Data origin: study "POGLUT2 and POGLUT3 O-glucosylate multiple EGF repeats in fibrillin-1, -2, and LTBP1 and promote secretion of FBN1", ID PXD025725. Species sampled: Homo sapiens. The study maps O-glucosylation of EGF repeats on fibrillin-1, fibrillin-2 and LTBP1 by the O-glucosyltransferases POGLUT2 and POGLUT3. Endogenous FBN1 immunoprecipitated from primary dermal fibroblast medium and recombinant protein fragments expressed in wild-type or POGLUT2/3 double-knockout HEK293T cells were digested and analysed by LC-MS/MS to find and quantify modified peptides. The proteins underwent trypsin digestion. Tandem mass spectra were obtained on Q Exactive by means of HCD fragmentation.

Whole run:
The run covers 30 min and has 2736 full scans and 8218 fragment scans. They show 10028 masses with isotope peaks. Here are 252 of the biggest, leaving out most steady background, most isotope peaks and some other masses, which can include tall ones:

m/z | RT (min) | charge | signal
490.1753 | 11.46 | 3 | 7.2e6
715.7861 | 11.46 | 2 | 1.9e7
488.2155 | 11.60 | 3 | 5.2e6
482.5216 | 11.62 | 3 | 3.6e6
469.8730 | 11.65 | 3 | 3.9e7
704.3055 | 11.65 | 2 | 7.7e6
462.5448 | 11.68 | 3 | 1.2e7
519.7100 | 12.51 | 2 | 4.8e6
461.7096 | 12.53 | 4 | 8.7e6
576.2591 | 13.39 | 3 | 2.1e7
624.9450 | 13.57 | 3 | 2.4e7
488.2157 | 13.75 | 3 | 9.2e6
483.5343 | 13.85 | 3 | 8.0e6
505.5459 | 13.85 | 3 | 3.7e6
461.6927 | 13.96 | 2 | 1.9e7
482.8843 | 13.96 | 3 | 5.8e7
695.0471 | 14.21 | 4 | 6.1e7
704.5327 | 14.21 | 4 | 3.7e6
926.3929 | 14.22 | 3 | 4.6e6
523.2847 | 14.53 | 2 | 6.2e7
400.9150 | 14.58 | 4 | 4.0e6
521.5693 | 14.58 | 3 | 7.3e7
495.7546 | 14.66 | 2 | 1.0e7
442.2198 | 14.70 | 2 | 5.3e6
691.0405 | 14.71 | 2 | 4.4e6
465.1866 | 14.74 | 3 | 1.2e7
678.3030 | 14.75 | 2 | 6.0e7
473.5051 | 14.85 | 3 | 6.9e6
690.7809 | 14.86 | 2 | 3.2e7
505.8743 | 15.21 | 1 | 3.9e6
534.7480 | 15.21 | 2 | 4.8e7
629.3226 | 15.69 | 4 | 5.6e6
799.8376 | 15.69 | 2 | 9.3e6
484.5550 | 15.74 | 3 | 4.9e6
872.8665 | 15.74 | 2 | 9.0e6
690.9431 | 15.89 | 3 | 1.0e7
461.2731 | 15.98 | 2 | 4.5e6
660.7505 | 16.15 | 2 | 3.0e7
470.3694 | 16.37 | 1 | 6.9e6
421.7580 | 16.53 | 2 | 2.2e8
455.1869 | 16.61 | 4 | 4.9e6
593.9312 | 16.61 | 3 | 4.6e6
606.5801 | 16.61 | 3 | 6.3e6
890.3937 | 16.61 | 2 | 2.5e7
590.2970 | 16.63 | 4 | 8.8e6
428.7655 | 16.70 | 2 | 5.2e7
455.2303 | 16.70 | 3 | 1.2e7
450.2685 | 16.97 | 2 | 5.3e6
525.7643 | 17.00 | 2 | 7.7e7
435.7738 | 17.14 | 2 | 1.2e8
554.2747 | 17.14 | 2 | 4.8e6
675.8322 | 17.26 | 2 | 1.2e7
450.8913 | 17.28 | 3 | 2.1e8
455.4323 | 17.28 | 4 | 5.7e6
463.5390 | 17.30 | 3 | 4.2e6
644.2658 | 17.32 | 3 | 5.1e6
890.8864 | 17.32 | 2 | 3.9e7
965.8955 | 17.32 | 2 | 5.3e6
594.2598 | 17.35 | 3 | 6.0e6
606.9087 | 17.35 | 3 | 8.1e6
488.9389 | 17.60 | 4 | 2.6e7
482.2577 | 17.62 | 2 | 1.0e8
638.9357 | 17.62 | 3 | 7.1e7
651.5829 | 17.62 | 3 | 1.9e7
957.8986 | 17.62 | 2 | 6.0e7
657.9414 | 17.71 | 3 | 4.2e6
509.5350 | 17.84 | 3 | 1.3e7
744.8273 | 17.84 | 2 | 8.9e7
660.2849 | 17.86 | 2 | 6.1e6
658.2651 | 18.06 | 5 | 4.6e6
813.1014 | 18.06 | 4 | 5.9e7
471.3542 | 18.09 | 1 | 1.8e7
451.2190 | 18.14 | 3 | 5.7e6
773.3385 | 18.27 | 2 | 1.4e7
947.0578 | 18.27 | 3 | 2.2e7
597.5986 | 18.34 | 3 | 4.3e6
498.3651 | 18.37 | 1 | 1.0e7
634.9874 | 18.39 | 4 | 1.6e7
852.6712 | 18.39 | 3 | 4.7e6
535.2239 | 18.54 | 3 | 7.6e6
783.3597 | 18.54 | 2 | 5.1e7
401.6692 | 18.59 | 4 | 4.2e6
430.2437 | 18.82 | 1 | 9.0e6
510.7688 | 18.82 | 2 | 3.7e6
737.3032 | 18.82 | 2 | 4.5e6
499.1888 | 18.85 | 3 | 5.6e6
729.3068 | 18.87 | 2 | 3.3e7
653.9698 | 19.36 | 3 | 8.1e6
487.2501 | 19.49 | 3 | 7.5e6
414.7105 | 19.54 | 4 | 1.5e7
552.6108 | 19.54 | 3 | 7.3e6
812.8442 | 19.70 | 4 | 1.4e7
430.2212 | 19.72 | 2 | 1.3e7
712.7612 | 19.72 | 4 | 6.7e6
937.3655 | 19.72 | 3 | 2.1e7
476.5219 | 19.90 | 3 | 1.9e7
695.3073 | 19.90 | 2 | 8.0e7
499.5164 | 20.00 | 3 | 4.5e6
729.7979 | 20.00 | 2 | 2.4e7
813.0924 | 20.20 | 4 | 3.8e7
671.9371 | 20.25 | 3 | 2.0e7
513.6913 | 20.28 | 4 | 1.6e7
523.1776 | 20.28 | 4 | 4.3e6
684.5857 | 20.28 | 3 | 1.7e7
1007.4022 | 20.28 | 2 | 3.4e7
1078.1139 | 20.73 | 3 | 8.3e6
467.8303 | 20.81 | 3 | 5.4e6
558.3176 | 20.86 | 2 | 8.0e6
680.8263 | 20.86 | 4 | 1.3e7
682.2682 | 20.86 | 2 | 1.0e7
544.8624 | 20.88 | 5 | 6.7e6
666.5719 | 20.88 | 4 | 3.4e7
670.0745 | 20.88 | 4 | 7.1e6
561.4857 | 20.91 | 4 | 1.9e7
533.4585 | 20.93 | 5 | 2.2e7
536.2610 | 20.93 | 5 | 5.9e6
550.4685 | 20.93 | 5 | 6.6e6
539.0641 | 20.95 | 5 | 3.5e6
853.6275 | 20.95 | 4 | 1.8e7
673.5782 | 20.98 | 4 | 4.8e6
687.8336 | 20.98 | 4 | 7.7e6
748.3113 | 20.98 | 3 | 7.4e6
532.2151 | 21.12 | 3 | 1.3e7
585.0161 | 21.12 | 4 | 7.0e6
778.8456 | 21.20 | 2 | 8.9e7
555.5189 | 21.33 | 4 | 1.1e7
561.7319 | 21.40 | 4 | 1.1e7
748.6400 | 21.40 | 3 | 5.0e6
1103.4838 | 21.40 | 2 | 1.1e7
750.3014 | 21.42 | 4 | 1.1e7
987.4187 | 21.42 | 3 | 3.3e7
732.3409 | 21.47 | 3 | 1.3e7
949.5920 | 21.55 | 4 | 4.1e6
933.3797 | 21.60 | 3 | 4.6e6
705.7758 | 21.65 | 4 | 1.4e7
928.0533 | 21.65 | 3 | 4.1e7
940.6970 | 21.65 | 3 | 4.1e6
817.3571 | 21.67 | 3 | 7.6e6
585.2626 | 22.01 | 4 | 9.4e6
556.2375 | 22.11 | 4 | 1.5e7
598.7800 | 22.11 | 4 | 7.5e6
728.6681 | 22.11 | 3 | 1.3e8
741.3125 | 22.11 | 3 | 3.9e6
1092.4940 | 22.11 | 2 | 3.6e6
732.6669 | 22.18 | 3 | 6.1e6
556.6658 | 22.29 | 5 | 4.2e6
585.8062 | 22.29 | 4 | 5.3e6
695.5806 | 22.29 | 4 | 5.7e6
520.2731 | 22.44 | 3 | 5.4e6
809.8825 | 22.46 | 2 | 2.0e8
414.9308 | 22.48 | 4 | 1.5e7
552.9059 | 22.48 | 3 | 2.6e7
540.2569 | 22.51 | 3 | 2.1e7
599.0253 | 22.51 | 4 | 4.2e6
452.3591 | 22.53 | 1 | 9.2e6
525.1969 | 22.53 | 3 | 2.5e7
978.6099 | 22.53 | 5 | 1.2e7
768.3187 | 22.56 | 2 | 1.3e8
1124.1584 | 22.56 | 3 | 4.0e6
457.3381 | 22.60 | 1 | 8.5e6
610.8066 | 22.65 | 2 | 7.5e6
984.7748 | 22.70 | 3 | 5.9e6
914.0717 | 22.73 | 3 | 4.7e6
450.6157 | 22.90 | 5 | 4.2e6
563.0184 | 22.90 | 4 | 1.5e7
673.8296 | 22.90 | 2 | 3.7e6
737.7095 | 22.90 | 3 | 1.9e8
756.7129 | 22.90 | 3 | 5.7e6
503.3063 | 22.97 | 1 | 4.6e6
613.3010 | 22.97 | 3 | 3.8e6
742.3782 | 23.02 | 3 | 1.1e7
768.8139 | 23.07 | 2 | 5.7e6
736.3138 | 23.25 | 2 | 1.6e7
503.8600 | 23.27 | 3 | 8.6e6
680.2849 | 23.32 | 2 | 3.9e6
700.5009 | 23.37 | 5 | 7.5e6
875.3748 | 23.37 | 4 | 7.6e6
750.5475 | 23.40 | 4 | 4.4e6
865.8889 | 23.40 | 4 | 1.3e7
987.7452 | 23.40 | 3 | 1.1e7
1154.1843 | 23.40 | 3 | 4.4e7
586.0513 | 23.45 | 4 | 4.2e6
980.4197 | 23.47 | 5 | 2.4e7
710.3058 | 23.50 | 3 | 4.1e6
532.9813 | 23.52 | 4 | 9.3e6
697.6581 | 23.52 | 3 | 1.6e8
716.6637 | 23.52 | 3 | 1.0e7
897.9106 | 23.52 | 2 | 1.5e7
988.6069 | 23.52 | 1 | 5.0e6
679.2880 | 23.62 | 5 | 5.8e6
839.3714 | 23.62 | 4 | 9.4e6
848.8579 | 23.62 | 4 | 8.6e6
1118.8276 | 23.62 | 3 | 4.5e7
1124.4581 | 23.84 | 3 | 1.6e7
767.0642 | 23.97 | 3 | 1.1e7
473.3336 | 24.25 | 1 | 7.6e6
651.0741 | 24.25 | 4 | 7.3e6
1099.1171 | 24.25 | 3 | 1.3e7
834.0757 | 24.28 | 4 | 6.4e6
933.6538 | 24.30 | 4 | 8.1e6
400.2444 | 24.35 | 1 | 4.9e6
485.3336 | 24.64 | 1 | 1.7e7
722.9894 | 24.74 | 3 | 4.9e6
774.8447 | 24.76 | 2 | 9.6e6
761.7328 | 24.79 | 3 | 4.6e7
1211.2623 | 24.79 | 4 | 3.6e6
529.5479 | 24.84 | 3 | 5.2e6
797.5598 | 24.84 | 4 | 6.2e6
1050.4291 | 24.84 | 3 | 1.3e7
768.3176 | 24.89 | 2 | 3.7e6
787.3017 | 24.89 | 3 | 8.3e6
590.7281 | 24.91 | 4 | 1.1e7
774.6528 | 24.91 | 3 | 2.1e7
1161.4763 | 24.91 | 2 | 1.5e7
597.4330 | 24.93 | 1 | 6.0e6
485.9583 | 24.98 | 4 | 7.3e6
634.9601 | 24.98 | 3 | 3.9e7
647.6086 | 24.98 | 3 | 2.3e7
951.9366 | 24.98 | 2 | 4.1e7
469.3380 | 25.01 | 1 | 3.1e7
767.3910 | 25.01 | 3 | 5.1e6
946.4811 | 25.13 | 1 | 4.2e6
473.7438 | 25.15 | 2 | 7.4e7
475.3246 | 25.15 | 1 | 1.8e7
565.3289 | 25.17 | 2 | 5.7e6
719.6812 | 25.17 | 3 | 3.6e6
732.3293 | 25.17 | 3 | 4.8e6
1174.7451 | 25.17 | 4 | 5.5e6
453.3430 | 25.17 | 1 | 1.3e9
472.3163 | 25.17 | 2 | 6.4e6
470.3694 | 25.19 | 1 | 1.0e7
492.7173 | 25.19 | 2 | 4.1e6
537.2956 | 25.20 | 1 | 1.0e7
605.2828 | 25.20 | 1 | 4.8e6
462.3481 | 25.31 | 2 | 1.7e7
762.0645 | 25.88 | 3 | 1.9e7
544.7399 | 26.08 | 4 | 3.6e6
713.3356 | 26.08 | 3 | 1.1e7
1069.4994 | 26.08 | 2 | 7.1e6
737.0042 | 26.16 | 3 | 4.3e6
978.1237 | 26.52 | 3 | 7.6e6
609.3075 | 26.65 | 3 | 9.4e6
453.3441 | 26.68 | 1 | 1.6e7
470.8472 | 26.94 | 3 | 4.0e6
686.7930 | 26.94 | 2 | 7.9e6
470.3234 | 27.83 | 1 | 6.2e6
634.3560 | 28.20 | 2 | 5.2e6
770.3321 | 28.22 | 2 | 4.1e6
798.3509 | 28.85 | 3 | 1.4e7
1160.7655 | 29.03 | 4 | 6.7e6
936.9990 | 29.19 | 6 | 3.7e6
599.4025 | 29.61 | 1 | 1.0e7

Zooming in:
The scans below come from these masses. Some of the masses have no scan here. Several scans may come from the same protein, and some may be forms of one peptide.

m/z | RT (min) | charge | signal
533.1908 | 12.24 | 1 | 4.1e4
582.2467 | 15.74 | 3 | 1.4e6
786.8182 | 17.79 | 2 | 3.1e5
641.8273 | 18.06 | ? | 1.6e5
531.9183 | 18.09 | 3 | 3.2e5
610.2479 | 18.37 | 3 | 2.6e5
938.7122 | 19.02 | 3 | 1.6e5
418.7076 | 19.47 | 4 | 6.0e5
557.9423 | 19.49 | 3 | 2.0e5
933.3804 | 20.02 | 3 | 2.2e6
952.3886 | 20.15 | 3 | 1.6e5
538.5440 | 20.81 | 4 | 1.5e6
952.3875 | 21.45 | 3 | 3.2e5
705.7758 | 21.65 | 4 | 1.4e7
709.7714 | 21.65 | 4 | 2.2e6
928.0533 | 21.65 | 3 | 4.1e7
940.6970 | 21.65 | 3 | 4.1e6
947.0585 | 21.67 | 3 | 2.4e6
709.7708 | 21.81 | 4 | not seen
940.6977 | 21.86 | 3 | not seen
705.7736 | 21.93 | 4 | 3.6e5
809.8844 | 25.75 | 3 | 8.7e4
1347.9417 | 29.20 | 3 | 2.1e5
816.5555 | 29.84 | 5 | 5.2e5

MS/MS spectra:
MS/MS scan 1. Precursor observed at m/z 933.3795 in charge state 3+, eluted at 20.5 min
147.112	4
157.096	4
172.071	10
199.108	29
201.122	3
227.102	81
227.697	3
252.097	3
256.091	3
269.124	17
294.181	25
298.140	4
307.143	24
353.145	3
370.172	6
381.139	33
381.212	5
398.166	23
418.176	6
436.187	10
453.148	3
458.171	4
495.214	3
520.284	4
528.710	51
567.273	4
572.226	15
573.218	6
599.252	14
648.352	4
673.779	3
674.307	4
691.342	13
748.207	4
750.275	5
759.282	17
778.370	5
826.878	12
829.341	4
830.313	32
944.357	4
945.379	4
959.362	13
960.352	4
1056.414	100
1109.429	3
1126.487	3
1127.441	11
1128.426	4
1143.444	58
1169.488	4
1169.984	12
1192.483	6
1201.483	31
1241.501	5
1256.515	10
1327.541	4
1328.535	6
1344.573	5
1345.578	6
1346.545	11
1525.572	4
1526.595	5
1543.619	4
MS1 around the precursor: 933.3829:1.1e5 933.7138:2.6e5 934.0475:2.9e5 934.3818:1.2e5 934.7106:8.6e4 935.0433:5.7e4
Proposed peptides:
1) GNPEPPVSGEM(ox)DDNSLSPEAC(cam)YEC(cam)K (prob. 0.99)
Explained peaks: 147.112 -> y1; 172.071 -> b2; 199.108 -> PE-CO internal; 201.122 -> SL internal; 227.102 -> PE internal; 252.097 -> b3-NH3; 269.124 -> b3; 294.181 -> PPV internal; 298.140 -> PEA internal; 307.143 -> y2; 370.172 -> a4; 381.139 -> b4-NH3; 381.212 -> PPVS internal; 398.166 -> b4; 418.176 -> y3-H2O; 436.187 -> y3; 458.171 -> PEAC(cam) internal; 495.214 -> b5; 528.710 -> y8++; 567.273 -> PPVSGE internal; 572.226 -> y9++; 599.252 -> y4; 674.307 -> b7-NH3; 691.342 -> b7; 750.275 -> PEAC(cam)YE internal; 759.282 -> y5; 778.370 -> b8; 830.313 -> y6; 959.362 -> y7; 1056.414 -> y8; 1143.444 -> y9; 1192.483 -> y21-NH3++; 1256.515 -> y10; 1525.572 -> b15-NH3

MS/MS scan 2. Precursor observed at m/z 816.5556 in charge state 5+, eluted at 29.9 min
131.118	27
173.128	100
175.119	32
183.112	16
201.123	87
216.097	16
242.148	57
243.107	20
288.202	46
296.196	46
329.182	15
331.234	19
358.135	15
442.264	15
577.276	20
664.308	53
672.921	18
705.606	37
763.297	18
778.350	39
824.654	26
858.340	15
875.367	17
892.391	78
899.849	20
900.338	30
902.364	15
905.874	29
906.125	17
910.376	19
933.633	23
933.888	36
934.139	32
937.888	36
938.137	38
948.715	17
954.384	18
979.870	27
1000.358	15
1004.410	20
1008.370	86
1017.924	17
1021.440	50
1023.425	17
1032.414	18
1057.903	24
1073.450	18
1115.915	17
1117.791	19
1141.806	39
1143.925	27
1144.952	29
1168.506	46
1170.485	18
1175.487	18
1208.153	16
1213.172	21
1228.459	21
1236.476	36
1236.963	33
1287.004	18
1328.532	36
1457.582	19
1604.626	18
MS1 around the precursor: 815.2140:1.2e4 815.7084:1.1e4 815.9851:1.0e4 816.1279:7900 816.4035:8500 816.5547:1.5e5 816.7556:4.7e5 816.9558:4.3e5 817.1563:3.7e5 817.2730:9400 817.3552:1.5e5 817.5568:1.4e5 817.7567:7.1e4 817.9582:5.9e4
Proposed peptides: unknown

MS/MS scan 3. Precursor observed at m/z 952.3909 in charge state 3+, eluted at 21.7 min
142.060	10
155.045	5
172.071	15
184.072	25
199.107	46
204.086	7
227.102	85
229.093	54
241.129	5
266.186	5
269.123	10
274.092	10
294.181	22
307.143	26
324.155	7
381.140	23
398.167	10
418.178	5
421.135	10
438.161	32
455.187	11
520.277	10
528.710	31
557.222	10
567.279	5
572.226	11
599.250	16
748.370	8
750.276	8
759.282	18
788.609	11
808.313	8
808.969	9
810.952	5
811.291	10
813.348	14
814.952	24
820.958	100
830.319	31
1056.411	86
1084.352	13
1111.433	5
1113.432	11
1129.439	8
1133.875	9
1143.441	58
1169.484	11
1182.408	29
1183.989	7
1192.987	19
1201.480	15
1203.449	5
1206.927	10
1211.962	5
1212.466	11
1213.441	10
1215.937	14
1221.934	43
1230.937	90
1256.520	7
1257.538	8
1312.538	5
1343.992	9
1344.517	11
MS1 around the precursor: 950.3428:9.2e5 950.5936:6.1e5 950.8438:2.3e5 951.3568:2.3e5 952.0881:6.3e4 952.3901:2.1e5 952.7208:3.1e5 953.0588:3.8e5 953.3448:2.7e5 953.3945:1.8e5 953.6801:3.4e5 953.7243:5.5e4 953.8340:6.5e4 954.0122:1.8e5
Proposed peptides: no peptide assigned

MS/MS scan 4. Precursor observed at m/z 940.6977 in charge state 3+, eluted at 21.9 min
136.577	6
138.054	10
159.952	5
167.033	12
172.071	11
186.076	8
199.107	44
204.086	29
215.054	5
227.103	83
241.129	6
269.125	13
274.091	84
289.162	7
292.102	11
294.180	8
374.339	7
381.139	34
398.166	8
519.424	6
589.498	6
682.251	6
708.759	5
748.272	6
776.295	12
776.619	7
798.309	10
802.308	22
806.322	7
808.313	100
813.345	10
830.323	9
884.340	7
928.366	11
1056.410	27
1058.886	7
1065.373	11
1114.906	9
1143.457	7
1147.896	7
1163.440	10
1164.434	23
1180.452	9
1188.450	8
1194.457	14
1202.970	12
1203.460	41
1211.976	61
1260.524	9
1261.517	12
Proposed peptides:
1) GNPEPPVSGEMDDNSLSPEAC(cam)YEC(cam)K + a calcium ion in place of two protons (+37.947 Da) (site open) (prob. 0.40)
2) anything else (prob. 0.60)
Explained peaks: 172.071 -> b2; 241.129 -> a3; 269.125 -> b3; 294.180 -> PPV internal; 381.139 -> b4-NH3; 398.166 -> b4; 830.323 -> y6; 1056.410 -> y8; 1065.373 -> y18++; 1114.906 -> y19++; 1143.457 -> y9; 1163.440 -> y20++; 1202.970 -> y21-H2O++; 1203.460 -> y21-NH3++; 1211.976 -> y21++

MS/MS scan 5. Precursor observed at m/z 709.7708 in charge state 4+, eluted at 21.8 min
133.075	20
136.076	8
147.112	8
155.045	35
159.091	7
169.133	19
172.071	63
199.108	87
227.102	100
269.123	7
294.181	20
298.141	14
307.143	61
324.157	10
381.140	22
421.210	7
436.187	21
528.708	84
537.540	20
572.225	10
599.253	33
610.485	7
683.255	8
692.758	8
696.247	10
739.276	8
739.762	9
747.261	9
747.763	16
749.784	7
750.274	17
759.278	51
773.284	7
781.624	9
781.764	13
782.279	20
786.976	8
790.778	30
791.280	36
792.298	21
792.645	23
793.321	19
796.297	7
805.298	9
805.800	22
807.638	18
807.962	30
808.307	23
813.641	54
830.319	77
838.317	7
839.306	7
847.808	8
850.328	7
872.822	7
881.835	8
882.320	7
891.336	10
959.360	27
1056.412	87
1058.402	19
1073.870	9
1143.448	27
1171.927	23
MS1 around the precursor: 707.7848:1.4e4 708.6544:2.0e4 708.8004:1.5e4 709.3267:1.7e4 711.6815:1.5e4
Against scan 1, this peptide measures about 37.94 Da heavier. The peaks in common include that scan's y4, y5, y6, y7, y8, y8++, y9 and y9++.
Proposed peptides:
1) GNPEPPVSGEM(ox)DDNSLSPEAC(cam)YEC(cam)K plus a calcium ion in place of two protons (+37.947 Da), site not determined (prob. 0.75)
2) GNPEP(ox)PVSGEMDDNSLSPEAC(cam)YEC(cam)K and a calcium ion in place of two protons (+37.947 Da), position not fixed by the fragments (prob. 0.05)
3) GNPEPP(ox)VSGEMDDNSLSPEAC(cam)YEC(cam)K with a calcium ion in place of two protons (+37.947 Da) (unlocalised) (prob. 0.05)
The peaks do not settle the modification site.
Explained peaks, taking the likeliest candidate: 136.076 -> imm. Y; 147.112 -> y1; 155.045 -> b2-NH3; 172.071 -> b2; 199.108 -> PE-CO internal; 227.102 -> PE internal; 269.123 -> b3; 294.181 -> PPV internal; 298.141 -> PEA internal; 307.143 -> y2; 324.157 -> PEP internal; 381.140 -> b4-NH3; 421.210 -> PEPP internal; 436.187 -> y3; 528.708 -> y8++; 572.225 -> y9++; 599.253 -> y4; 750.274 -> PEAC(cam)YE internal; 759.278 -> y5; 805.800 -> y13++; 830.319 -> y6; 959.360 -> y7; 1056.412 -> y8; 1143.448 -> y9

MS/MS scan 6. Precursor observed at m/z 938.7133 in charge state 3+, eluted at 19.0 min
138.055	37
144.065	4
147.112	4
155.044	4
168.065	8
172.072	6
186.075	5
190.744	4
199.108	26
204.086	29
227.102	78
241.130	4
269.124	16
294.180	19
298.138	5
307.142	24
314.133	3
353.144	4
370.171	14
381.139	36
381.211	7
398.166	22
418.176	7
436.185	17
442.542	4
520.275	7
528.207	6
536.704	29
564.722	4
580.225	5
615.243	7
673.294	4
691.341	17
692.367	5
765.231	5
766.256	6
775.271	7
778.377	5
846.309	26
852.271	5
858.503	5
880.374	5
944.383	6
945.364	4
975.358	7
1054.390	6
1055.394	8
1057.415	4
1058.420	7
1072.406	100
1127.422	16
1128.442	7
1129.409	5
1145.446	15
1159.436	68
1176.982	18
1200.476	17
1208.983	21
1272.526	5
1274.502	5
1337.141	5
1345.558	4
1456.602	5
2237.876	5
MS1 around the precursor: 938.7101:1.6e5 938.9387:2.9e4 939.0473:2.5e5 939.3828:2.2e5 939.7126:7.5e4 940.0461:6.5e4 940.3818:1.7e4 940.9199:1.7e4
Proposed peptides: no confident match

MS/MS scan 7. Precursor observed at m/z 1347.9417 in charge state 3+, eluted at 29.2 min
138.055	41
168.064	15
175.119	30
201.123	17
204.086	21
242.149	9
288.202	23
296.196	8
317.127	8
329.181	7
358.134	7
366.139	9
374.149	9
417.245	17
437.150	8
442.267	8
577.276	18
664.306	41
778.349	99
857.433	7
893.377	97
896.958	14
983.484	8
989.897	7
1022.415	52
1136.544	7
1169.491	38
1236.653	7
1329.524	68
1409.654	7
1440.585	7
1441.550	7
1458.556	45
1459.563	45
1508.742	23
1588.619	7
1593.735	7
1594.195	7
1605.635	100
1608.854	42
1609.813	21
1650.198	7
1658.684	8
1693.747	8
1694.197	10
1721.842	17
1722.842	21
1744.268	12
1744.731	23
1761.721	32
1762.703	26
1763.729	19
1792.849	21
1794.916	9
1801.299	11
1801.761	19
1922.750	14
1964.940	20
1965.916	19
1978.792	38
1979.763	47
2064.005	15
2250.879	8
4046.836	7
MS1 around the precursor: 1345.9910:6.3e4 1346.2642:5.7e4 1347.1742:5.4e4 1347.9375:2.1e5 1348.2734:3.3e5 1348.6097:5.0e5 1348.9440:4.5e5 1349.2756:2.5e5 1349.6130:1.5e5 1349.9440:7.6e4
Proposed peptides:
1) LSLQNTAEIQHC(cam)LVNAGDVGC(cam)GVFEC(cam)FEN(deam)NSC(cam)EIR (prob. 0.85)
2) anything else (prob. 0.15)
Explained peaks: 175.119 -> y1; 201.123 -> b2; 242.149 -> LQ internal; 288.202 -> y2; 296.196 -> b3-H2O; 317.127 -> VGC(cam) internal; 329.181 -> SLQ internal; 358.134 -> NAGD internal; 374.149 -> VGC(cam)G internal; 417.245 -> y3; 437.150 -> FEC(cam) internal; 442.267 -> b4; 577.276 -> y4; 664.306 -> y5; 778.349 -> y6; 857.433 -> b8; 893.377 -> y7; 896.958 -> b16++; 989.897 -> y16++; 1022.415 -> y8; 1169.491 -> y9; 1329.524 -> y10; 1441.550 -> y11-NH3; 1458.556 -> y11; 1459.563 -> y11 M+1; 1508.742 -> b13; 1588.619 -> y12-NH3; 1605.635 -> y12; 1721.842 -> b15; 1722.842 -> b15 M+1; 1761.721 -> y14; 1964.940 -> b18; 1978.792 -> y16; 2064.005 -> b19

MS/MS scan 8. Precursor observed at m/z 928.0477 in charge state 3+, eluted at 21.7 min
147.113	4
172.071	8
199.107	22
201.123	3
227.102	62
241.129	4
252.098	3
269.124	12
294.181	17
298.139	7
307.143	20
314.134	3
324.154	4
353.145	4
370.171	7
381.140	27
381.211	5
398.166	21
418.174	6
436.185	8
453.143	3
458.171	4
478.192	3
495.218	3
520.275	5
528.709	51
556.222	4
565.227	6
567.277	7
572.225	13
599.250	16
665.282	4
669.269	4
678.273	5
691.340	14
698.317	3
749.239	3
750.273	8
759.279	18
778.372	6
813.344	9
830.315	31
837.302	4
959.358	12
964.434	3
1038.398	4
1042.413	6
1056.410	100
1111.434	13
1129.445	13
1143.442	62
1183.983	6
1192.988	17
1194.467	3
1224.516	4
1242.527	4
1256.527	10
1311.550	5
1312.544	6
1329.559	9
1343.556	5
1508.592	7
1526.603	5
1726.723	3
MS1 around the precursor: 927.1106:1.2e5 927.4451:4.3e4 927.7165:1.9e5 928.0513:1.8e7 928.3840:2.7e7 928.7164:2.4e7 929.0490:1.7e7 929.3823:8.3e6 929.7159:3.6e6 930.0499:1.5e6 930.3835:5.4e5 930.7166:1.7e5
Against scan 1, this peptide measures about 16.00 Da lighter. The peaks in common include scan 1's y5, y6, y7, y8, y8++, y9, y9++ and y10.
Proposed peptides:
1) GNPEPPVSGEMDDNSLSPEAC(cam)YEC(cam)K (prob. 0.99)
Explained peaks: 147.113 -> y1; 172.071 -> b2; 199.107 -> PE-CO internal; 201.123 -> SL internal; 227.102 -> PE internal; 241.129 -> a3; 252.098 -> b3-NH3; 269.124 -> b3; 294.181 -> PPV internal; 298.139 -> PEA internal; 307.143 -> y2; 314.134 -> SPE internal; 324.154 -> PEP internal; 370.171 -> a4; 381.140 -> b4-NH3; 381.211 -> PPVS internal; 398.166 -> b4; 418.174 -> y3-H2O; 436.185 -> y3; 453.143 -> C(cam)YE internal; 458.171 -> PEAC(cam) internal; 478.192 -> b5-NH3; 495.218 -> b5; 520.275 -> PEPPV internal; 528.709 -> y8++; 567.277 -> PPVSGE internal; 572.225 -> y9++; 599.250 -> y4; 691.340 -> b7; 750.273 -> PEAC(cam)YE internal; 759.279 -> y5; 778.372 -> b8; 830.315 -> y6; 959.358 -> y7; 964.434 -> b10; 1038.398 -> y8-H2O; 1056.410 -> y8; 1143.442 -> y9; 1183.983 -> y21-H2O++; 1192.988 -> y21++; 1256.527 -> y10; 1343.556 -> y11; 1508.592 -> b15-H2O; 1526.603 -> b15; 1726.723 -> b17

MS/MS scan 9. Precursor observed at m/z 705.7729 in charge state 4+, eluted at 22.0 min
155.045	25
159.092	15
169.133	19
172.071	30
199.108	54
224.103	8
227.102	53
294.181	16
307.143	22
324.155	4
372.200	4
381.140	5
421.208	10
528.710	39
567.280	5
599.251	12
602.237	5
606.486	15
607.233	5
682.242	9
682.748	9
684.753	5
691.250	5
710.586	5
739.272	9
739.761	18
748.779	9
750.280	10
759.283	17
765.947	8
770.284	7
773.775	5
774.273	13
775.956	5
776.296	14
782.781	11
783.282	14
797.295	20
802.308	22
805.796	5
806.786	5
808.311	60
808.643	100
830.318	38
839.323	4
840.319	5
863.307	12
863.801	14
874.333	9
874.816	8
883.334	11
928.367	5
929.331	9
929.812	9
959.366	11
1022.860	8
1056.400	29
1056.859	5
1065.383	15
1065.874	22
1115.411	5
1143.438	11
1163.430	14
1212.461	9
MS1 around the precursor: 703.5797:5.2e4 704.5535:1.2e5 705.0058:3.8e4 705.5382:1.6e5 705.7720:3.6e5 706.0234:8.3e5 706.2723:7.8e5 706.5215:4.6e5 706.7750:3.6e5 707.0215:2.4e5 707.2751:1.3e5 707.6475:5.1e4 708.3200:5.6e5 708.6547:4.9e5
Against scan 8, the neutral mass is about 37.94 Da heavier. Shared peaks include that scan's y2, y4, y5, y6, y7, y8, y8++ and y9.
Proposed peptides:
1) GNPEPPVSGEMDDNSLSPEAC(cam)YEC(cam)K with a calcium ion in place of two protons (+37.947 Da) (unlocalised) (prob. 0.90)
Explained peaks: 155.045 -> b2-NH3; 172.071 -> b2; 294.181 -> PPV internal; 307.143 -> y2; 324.155 -> PEP internal; 381.140 -> b4-NH3; 421.208 -> PEPP internal; 528.710 -> y8++; 567.280 -> PPVSGE internal; 599.251 -> y4; 750.280 -> PEAC(cam)YE internal; 759.283 -> y5; 805.796 -> y13++; 830.318 -> y6; 863.307 -> y14++; 863.801 -> y14++ M+1; 959.366 -> y7; 1056.400 -> y8; 1056.859 -> y18-NH3++; 1065.383 -> y18++; 1143.438 -> y9; 1163.430 -> y20++

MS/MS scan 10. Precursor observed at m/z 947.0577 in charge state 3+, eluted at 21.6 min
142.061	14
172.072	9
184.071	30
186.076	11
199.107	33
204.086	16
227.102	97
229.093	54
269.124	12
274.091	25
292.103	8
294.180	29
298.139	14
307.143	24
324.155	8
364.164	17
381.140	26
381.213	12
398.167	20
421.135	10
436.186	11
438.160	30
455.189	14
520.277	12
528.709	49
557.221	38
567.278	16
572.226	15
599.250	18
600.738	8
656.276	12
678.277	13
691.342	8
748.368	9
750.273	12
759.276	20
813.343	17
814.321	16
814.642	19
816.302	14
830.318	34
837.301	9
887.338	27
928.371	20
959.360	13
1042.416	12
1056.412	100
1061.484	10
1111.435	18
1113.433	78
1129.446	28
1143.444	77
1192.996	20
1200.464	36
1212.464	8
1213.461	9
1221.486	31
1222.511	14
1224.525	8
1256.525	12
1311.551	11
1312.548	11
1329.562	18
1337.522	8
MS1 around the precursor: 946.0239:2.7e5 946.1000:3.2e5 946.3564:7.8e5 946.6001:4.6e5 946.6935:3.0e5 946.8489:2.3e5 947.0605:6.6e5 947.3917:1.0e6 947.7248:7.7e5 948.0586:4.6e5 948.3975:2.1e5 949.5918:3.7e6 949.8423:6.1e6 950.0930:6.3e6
Proposed peptides:
1) (cam)-GNPEPPVSGEMDDNSLSPEAC(cam)YEC(cam)K (prob. 0.20)
2) GNPEPPVSGEM(cam)DDNSLSPEAC(cam)YEC(cam)K (prob. 0.15)
3) GNPEPPVSGE(cam)MDDNSLSPEAC(cam)YEC(cam)K (prob. 0.05)
4) GNPEPPVSGEMDD(cam)NSLSPEAC(cam)YEC(cam)K (prob. 0.05)
5) anything else (prob. 0.55)
The peaks do not settle the modification site.
Explained peaks, taking the likeliest candidate: 229.093 -> b2; 294.180 -> PPV internal; 298.139 -> PEA internal; 307.143 -> y2; 324.155 -> PEP internal; 381.213 -> PPVS internal; 436.186 -> y3; 438.160 -> b4-NH3; 455.189 -> b4; 520.277 -> PEPPV internal; 528.709 -> y8++; 567.278 -> PPVSGE internal; 572.226 -> y9++; 599.250 -> y4; 748.368 -> b7; 750.273 -> PEAC(cam)YE internal; 759.276 -> y5; 830.318 -> y6; 959.360 -> y7; 1056.412 -> y8; 1143.444 -> y9; 1192.996 -> y21++; 1256.525 -> y10

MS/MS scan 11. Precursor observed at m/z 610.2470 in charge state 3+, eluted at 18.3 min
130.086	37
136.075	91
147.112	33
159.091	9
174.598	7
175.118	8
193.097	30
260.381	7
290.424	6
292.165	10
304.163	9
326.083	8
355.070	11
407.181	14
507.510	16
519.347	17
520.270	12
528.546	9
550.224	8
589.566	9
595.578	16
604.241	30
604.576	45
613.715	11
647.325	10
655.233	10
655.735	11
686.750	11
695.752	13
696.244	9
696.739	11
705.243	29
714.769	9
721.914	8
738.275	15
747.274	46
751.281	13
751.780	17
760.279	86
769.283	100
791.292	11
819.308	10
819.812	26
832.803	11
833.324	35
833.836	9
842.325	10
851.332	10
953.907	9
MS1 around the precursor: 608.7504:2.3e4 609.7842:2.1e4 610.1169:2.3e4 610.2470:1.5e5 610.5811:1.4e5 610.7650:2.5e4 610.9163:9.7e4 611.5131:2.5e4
Proposed peptides:
1) YKFENWGAC(cam)DGGTGTK + a calcium ion in place of two protons (+37.947 Da) (site open) (prob. 0.35)
2) anything else (prob. 0.65)
Explained peaks: 130.086 -> y1-NH3; 136.075 -> imm. Y; 147.112 -> y1; 159.091 -> imm. W; 292.165 -> b2; 520.270 -> y6; 604.241 -> p-H2O+++; 604.576 -> p-NH3+++; 655.233 -> b10++; 655.735 -> b10++ M+1; 686.750 -> y13-H2O++; 695.752 -> y13++; 760.279 -> y14-H2O++; 769.283 -> y14++; 791.292 -> b14++; 832.803 -> b15-H2O++; 833.324 -> y15++

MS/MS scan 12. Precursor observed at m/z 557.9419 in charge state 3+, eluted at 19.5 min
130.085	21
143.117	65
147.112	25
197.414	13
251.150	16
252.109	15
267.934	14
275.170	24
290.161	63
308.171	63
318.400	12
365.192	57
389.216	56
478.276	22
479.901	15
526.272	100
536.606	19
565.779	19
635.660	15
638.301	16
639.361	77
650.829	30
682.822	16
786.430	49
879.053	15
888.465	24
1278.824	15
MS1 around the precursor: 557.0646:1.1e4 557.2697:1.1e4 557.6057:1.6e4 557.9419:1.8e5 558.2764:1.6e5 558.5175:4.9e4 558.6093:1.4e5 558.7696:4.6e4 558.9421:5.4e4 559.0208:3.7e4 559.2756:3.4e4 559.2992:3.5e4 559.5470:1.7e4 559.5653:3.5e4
Proposed peptides:
1) GLHGIC(cam)M(ox)TFLHNAGK (prob. 0.99)
Explained peaks: 130.085 -> y1-NH3; 143.117 -> a2; 147.112 -> y1; 251.150 -> LH internal; 252.109 -> HN internal; 275.170 -> y3; 290.161 -> b3-H2O; 308.171 -> b3; 365.192 -> b4; 389.216 -> y4; 478.276 -> b5; 526.272 -> y5; 536.606 -> p-CH4SO+++; 638.301 -> b6; 639.361 -> y6; 650.829 -> y12-CH4SO++; 682.822 -> y12++; 786.430 -> y7

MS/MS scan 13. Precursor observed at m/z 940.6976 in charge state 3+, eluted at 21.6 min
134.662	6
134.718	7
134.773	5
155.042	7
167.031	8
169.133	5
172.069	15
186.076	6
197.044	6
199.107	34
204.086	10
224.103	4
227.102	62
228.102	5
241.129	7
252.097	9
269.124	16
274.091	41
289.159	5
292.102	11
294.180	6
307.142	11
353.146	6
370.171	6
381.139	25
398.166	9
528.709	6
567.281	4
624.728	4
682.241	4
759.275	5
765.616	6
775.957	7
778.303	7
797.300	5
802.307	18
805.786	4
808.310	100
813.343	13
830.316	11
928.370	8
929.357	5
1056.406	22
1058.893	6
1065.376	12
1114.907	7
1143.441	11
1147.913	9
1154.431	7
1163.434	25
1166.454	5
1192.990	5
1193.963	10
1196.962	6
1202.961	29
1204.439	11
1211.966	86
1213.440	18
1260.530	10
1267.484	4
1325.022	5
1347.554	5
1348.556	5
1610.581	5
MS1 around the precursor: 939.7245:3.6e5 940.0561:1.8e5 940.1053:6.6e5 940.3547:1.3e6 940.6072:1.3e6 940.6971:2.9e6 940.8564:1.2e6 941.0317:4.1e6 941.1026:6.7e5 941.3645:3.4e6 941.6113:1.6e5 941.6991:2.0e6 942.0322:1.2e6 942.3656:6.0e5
Same neutral mass as scan 9, at another charge and at about the same time. The peaks in common include that scan's y5, y6, y8, y8++, y9, y13++, y18++ and y20++.
Proposed peptides:
1) GNPEPPVSGEMDDNSLSPEAC(cam)YEC(cam)K, carrying a calcium ion in place of two protons (+37.947 Da) at an undetermined site (prob. 0.90)
Explained peaks: 155.042 -> b2-NH3; 172.069 -> b2; 199.107 -> PE-CO internal; 227.102 -> PE internal; 241.129 -> a3; 252.097 -> b3-NH3; 269.124 -> b3; 294.180 -> PPV internal; 307.142 -> y2; 370.171 -> a4; 381.139 -> b4-NH3; 398.166 -> b4; 528.709 -> y8++; 759.275 -> y5; 805.786 -> y13++; 830.316 -> y6; 1056.406 -> y8; 1065.376 -> y18++; 1114.907 -> y19++; 1143.441 -> y9; 1154.431 -> y20-H2O++; 1163.434 -> y20++; 1202.961 -> y21-H2O++; 1211.966 -> y21++; 1267.484 -> y22-H2O++; 1325.022 -> y23++; 1610.581 -> y13

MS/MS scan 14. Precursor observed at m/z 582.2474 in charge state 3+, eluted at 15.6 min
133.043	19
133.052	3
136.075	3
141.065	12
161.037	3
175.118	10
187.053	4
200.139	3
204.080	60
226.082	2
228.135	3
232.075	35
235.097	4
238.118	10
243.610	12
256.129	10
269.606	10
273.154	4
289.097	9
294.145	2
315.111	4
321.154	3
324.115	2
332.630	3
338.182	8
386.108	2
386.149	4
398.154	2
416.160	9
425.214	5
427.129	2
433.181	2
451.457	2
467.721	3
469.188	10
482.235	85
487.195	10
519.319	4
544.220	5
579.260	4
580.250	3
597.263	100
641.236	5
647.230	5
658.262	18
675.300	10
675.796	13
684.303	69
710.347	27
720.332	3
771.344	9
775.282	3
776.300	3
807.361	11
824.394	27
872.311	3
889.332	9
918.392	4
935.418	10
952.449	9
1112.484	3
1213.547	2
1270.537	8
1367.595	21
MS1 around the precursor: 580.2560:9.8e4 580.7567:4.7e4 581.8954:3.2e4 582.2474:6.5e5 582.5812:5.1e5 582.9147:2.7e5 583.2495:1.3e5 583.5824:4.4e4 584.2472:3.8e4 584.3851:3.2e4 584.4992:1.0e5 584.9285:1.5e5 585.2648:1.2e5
Proposed peptides: unidentified

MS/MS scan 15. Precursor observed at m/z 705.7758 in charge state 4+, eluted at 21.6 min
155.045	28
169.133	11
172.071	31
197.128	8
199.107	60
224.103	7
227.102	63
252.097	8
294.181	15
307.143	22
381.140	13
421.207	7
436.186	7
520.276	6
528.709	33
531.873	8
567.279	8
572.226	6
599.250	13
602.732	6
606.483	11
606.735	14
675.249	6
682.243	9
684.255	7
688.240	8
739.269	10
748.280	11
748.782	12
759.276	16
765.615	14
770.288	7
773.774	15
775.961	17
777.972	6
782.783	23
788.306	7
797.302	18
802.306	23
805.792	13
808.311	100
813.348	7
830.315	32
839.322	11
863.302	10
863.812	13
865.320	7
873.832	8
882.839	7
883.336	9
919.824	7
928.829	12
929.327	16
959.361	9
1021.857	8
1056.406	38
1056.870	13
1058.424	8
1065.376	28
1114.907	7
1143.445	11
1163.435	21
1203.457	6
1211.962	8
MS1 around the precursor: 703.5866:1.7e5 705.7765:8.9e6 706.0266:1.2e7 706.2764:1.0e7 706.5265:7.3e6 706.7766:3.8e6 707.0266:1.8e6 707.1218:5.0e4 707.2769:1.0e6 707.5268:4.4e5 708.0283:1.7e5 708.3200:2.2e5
Against scan 8, the neutral mass is about 37.95 Da heavier. The peaks in common include scan 8's y4, y5, y6, y7, y8, y8++, y9 and y9++. Shifted by that mass, divided by the ion's charge: scan 8's y21++ to 1211.962.
Proposed peptides:
1) GNPEPPVSGEMDDNSLSPEAC(cam)YEC(cam)K with a potassium ion in place of a proton (+37.956 Da) (unlocalised) (prob. 0.90)
Explained peaks: 155.045 -> b2-NH3; 172.071 -> b2; 252.097 -> b3-NH3; 294.181 -> PPV internal; 307.143 -> y2; 381.140 -> b4-NH3; 421.207 -> PEPP internal; 436.186 -> y3; 520.276 -> PEPPV internal; 528.709 -> y8++; 567.279 -> PPVSGE internal; 572.226 -> y9++; 599.250 -> y4; 759.276 -> y5; 805.792 -> y13++; 830.315 -> y6; 863.302 -> y14++; 863.812 -> y14++ M+1; 919.824 -> y15-H2O++; 928.829 -> y15++; 929.327 -> y15++ M+1; 959.361 -> y7; 1021.857 -> y17++; 1056.406 -> y8; 1056.870 -> y18-NH3++; 1065.376 -> y18++; 1114.907 -> y19++; 1143.445 -> y9; 1163.435 -> y20++; 1203.457 -> y21-NH3++; 1211.962 -> y21++

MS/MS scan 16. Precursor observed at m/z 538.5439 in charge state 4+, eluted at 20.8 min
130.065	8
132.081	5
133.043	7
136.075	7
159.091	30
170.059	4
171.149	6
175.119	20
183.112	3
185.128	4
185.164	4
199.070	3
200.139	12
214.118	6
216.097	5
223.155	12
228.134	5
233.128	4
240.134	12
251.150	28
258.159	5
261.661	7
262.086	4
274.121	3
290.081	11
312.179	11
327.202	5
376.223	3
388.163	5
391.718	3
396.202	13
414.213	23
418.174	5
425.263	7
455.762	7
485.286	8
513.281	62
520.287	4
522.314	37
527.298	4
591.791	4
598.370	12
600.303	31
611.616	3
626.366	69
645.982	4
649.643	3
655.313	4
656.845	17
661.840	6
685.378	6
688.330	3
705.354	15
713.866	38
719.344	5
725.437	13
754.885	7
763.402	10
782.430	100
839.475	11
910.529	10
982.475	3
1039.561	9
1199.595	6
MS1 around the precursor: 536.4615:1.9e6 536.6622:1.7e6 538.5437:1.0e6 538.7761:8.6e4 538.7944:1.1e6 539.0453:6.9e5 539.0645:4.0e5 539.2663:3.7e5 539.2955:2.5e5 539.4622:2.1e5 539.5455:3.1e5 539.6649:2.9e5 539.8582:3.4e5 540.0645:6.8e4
Proposed peptides:
1) HLYVLVNLC(cam)EKPYPLHR (prob. 0.99)
Explained peaks: 133.043 -> imm. C(cam); 136.075 -> imm. Y; 175.119 -> y1; 200.139 -> NL-CO internal; 214.118 -> VN internal; 223.155 -> a2; 228.134 -> NL internal; 251.150 -> b2; 261.661 -> y4++; 262.086 -> C(cam)E-CO internal; 274.121 -> LC(cam) internal; 290.081 -> C(cam)E internal; 312.179 -> y2; 327.202 -> LVN internal; 376.223 -> LYV internal; 388.163 -> NLC(cam) internal; 391.718 -> y6++; 396.202 -> b3-H2O; 414.213 -> b3; 418.174 -> C(cam)EK internal; 425.263 -> y3; 455.762 -> y7++; 485.286 -> a4; 513.281 -> b4; 520.287 -> y8++; 522.314 -> y4; 591.791 -> y9-NH3++; 598.370 -> a5; 600.303 -> y9++; 626.366 -> b5; 656.845 -> y10++; 685.378 -> y5; 705.354 -> y11-NH3++; 713.866 -> y11++; 725.437 -> b6; 754.885 -> y12-NH3++; 763.402 -> y12++; 782.430 -> y6; 839.475 -> b7; 910.529 -> y7; 1039.561 -> y8; 1199.595 -> y9

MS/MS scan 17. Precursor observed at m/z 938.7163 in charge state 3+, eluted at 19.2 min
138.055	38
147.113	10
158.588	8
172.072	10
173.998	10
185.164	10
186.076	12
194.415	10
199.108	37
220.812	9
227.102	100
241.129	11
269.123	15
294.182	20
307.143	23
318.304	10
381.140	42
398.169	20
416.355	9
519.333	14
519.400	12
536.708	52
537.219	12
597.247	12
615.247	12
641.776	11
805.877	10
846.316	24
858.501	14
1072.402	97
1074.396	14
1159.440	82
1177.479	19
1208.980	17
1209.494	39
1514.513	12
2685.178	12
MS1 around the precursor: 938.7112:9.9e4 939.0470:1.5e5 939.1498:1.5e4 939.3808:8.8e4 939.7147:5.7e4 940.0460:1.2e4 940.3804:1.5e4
Proposed peptides: no peptide assigned

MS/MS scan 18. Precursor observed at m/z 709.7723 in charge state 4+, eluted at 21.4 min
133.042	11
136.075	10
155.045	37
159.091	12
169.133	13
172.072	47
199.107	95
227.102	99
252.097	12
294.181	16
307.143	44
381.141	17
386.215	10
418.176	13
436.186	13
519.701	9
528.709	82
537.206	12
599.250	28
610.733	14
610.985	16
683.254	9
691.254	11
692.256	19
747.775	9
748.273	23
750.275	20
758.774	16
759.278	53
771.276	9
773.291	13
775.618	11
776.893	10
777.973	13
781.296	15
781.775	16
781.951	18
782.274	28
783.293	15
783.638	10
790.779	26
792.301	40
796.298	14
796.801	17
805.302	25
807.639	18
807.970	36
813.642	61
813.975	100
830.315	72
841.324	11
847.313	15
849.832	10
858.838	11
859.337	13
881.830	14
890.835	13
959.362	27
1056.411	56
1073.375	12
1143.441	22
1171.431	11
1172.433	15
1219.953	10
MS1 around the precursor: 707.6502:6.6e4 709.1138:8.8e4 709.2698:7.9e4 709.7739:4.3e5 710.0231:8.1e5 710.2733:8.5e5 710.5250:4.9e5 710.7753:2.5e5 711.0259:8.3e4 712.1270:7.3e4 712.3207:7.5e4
Proposed peptides: no reliable match

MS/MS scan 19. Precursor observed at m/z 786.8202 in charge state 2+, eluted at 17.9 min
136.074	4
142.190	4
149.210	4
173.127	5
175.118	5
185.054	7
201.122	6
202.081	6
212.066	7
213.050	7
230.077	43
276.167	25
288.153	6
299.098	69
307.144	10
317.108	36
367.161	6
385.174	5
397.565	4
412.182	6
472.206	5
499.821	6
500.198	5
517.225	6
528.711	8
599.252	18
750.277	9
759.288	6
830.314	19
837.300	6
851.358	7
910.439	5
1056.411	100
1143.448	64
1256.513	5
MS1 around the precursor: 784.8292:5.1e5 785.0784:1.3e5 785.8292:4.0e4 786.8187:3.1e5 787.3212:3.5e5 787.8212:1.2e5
Against scan 8, the neutral mass is about 1209.50 Da lighter. Recurring here: scan 8's y2, y4, y5, y6, y8, y8++, y9 and y10. Shifted by that mass: scan 8's b15 to 317.108 (b3 here), b17 to 517.225 (b5 here).
Proposed peptides:
1) DNSLSPEAC(cam)YEC(cam)K (prob. 0.99)
Explained peaks: 136.074 -> imm. Y; 173.127 -> SL-CO internal; 201.122 -> SL internal; 202.081 -> a2; 212.066 -> b2-H2O; 213.050 -> b2-NH3; 230.077 -> b2; 288.153 -> SLS internal; 299.098 -> b3-H2O; 307.144 -> y2; 317.108 -> b3; 385.174 -> SPEA internal; 412.182 -> b4-H2O; 500.198 -> b5-NH3; 517.225 -> b5; 528.711 -> y8++; 599.252 -> y4; 750.277 -> PEAC(cam)YE internal; 759.288 -> y5; 830.314 -> y6; 1056.411 -> y8; 1143.448 -> y9; 1256.513 -> y10

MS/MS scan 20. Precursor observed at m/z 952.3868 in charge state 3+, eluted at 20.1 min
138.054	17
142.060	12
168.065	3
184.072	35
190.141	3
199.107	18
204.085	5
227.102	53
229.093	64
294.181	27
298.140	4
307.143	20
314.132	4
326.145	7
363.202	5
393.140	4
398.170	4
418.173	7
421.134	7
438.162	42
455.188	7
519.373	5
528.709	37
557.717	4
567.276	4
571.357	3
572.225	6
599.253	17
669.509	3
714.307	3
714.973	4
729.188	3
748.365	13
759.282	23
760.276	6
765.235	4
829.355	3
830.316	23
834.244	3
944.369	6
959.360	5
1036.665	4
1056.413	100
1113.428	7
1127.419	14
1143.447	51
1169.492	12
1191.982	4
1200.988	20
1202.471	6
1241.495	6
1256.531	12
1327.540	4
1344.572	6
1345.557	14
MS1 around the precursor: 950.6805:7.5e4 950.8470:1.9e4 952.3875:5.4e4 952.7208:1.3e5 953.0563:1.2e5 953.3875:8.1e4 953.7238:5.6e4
Relative to scan 1, the neutral mass is about 57.02 Da heavier. The peaks in common include scan 1's y5, y6, y7, y8, y8++, y9, y9++ and y10. Shifted by that mass: scan 1's b2 to 229.093, b3 to 326.145, b4 to 455.188, b7 to 748.365.
Proposed peptides:
1) (cam)-GNPEPPVSGEM(ox)DDNSLSPEAC(cam)YEC(cam)K (prob. 0.70)
2) anything else (prob. 0.30)
Explained peaks: 199.107 -> PE-CO internal; 227.102 -> PE internal; 229.093 -> b2; 294.181 -> PPV internal; 298.140 -> PEA internal; 307.143 -> y2; 314.132 -> SPE internal; 326.145 -> b3; 418.173 -> y3-H2O; 438.162 -> b4-NH3; 455.188 -> b4; 528.709 -> y8++; 567.276 -> PPVSGE internal; 572.225 -> y9++; 599.253 -> y4; 748.365 -> b7; 759.282 -> y5; 830.316 -> y6; 959.360 -> y7; 1056.413 -> y8; 1143.447 -> y9; 1191.982 -> y21-H2O++; 1200.988 -> y21++; 1256.531 -> y10

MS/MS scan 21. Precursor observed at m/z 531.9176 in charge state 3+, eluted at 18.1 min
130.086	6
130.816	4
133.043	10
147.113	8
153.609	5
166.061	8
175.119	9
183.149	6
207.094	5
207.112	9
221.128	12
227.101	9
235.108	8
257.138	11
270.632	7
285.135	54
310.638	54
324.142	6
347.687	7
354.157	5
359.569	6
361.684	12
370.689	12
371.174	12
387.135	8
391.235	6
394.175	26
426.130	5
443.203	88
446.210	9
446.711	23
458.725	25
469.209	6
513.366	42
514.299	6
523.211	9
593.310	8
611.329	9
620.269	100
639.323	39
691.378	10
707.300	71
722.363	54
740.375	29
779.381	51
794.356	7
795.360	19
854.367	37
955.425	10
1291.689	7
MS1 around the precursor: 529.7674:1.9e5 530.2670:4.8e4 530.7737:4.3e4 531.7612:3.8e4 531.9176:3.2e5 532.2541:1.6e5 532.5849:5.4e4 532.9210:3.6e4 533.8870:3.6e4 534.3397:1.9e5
Proposed peptides:
1) HFTGPVTFSPEC(cam)SK (prob. 0.99)
Explained peaks: 130.086 -> y1-NH3; 133.043 -> imm. C(cam); 147.113 -> y1; 207.112 -> FS-CO internal; 227.101 -> PE internal; 235.108 -> FS internal; 257.138 -> a2; 270.632 -> b5++; 285.135 -> b2; 310.638 -> y5++; 354.157 -> y6++; 361.684 -> b7-H2O++; 370.689 -> b7++; 387.135 -> PEC(cam) internal; 394.175 -> y3; 443.203 -> b4; 469.209 -> y8-H2O++; 611.329 -> a6; 620.269 -> y5; 639.323 -> b6; 707.300 -> y6; 722.363 -> b7-H2O; 740.375 -> b7; 854.367 -> y7; 955.425 -> y8

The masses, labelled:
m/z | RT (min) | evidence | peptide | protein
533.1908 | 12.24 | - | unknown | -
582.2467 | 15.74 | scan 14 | unknown | -
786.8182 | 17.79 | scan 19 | DNSLSPEAC(cam)YEC(cam)K | FBN1
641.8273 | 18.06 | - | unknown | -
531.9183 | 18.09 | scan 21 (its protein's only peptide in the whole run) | HFTGPVTFSPEC(cam)SK | ALKAL1 (rests on one peptide)
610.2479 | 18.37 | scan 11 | YKFENWGAC(cam)DGGTGTK, carrying a calcium ion in place of two protons (+37.947 Da) at an undetermined site (only a guess) | MDK, if the peptide is right
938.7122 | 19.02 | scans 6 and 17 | unknown | -
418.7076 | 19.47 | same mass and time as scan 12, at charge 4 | GLHGIC(cam)M(ox)TFLHNAGK | STC2
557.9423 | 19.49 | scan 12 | GLHGIC(cam)M(ox)TFLHNAGK | STC2
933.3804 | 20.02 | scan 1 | GNPEPPVSGEM(ox)DDNSLSPEAC(cam)YEC(cam)K | FBN1
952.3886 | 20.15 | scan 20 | (cam)-GNPEPPVSGEM(ox)DDNSLSPEAC(cam)YEC(cam)K (uncertain) | FBN1, if the peptide is right
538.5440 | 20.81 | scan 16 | HLYVLVNLC(cam)EKPYPLHR | LGMN
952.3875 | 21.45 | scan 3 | unknown | -
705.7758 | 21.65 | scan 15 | GNPEPPVSGEMDDNSLSPEAC(cam)YEC(cam)K and a potassium ion in place of a proton (+37.956 Da), position not fixed by the fragments | FBN1
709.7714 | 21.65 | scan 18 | unknown | -
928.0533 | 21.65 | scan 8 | GNPEPPVSGEMDDNSLSPEAC(cam)YEC(cam)K | FBN1
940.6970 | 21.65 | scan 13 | GNPEPPVSGEMDDNSLSPEAC(cam)YEC(cam)K and a calcium ion in place of two protons (+37.947 Da), position not fixed by the fragments | FBN1
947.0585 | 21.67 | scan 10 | (cam)-GNPEPPVSGEMDDNSLSPEAC(cam)YEC(cam)K (only a guess) | FBN1, if the peptide is right
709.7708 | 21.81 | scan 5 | GNPEPPVSGEM(ox)DDNSLSPEAC(cam)YEC(cam)K and a calcium ion in place of two protons (+37.947 Da), position not fixed by the fragments (site uncertain) | FBN1
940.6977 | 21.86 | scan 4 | GNPEPPVSGEMDDNSLSPEAC(cam)YEC(cam)K and a calcium ion in place of two protons (+37.947 Da), position not fixed by the fragments (only a guess) | FBN1, if the peptide is right
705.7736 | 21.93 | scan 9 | GNPEPPVSGEMDDNSLSPEAC(cam)YEC(cam)K, carrying a calcium ion in place of two protons (+37.947 Da) at an undetermined site | FBN1
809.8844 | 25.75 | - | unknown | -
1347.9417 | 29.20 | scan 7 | LSLQNTAEIQHC(cam)LVNAGDVGC(cam)GVFEC(cam)FEN(deam)NSC(cam)EIR | STC2
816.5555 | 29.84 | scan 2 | unknown | -

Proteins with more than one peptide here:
- Scans 1, 5, 8, 9, 13, 15 and 19: 2 peptides of Fibrillin-1 (FBN1, P35555). These scans cover residues 2695-2719 of its 2871 residues. Scans 4, 10 and 20 may belong here too.
- Scans 7 and 12: 2 peptides of Stanniocalcin-2 (STC2, O76061). These scans cover residues 45-94 of its 302 residues.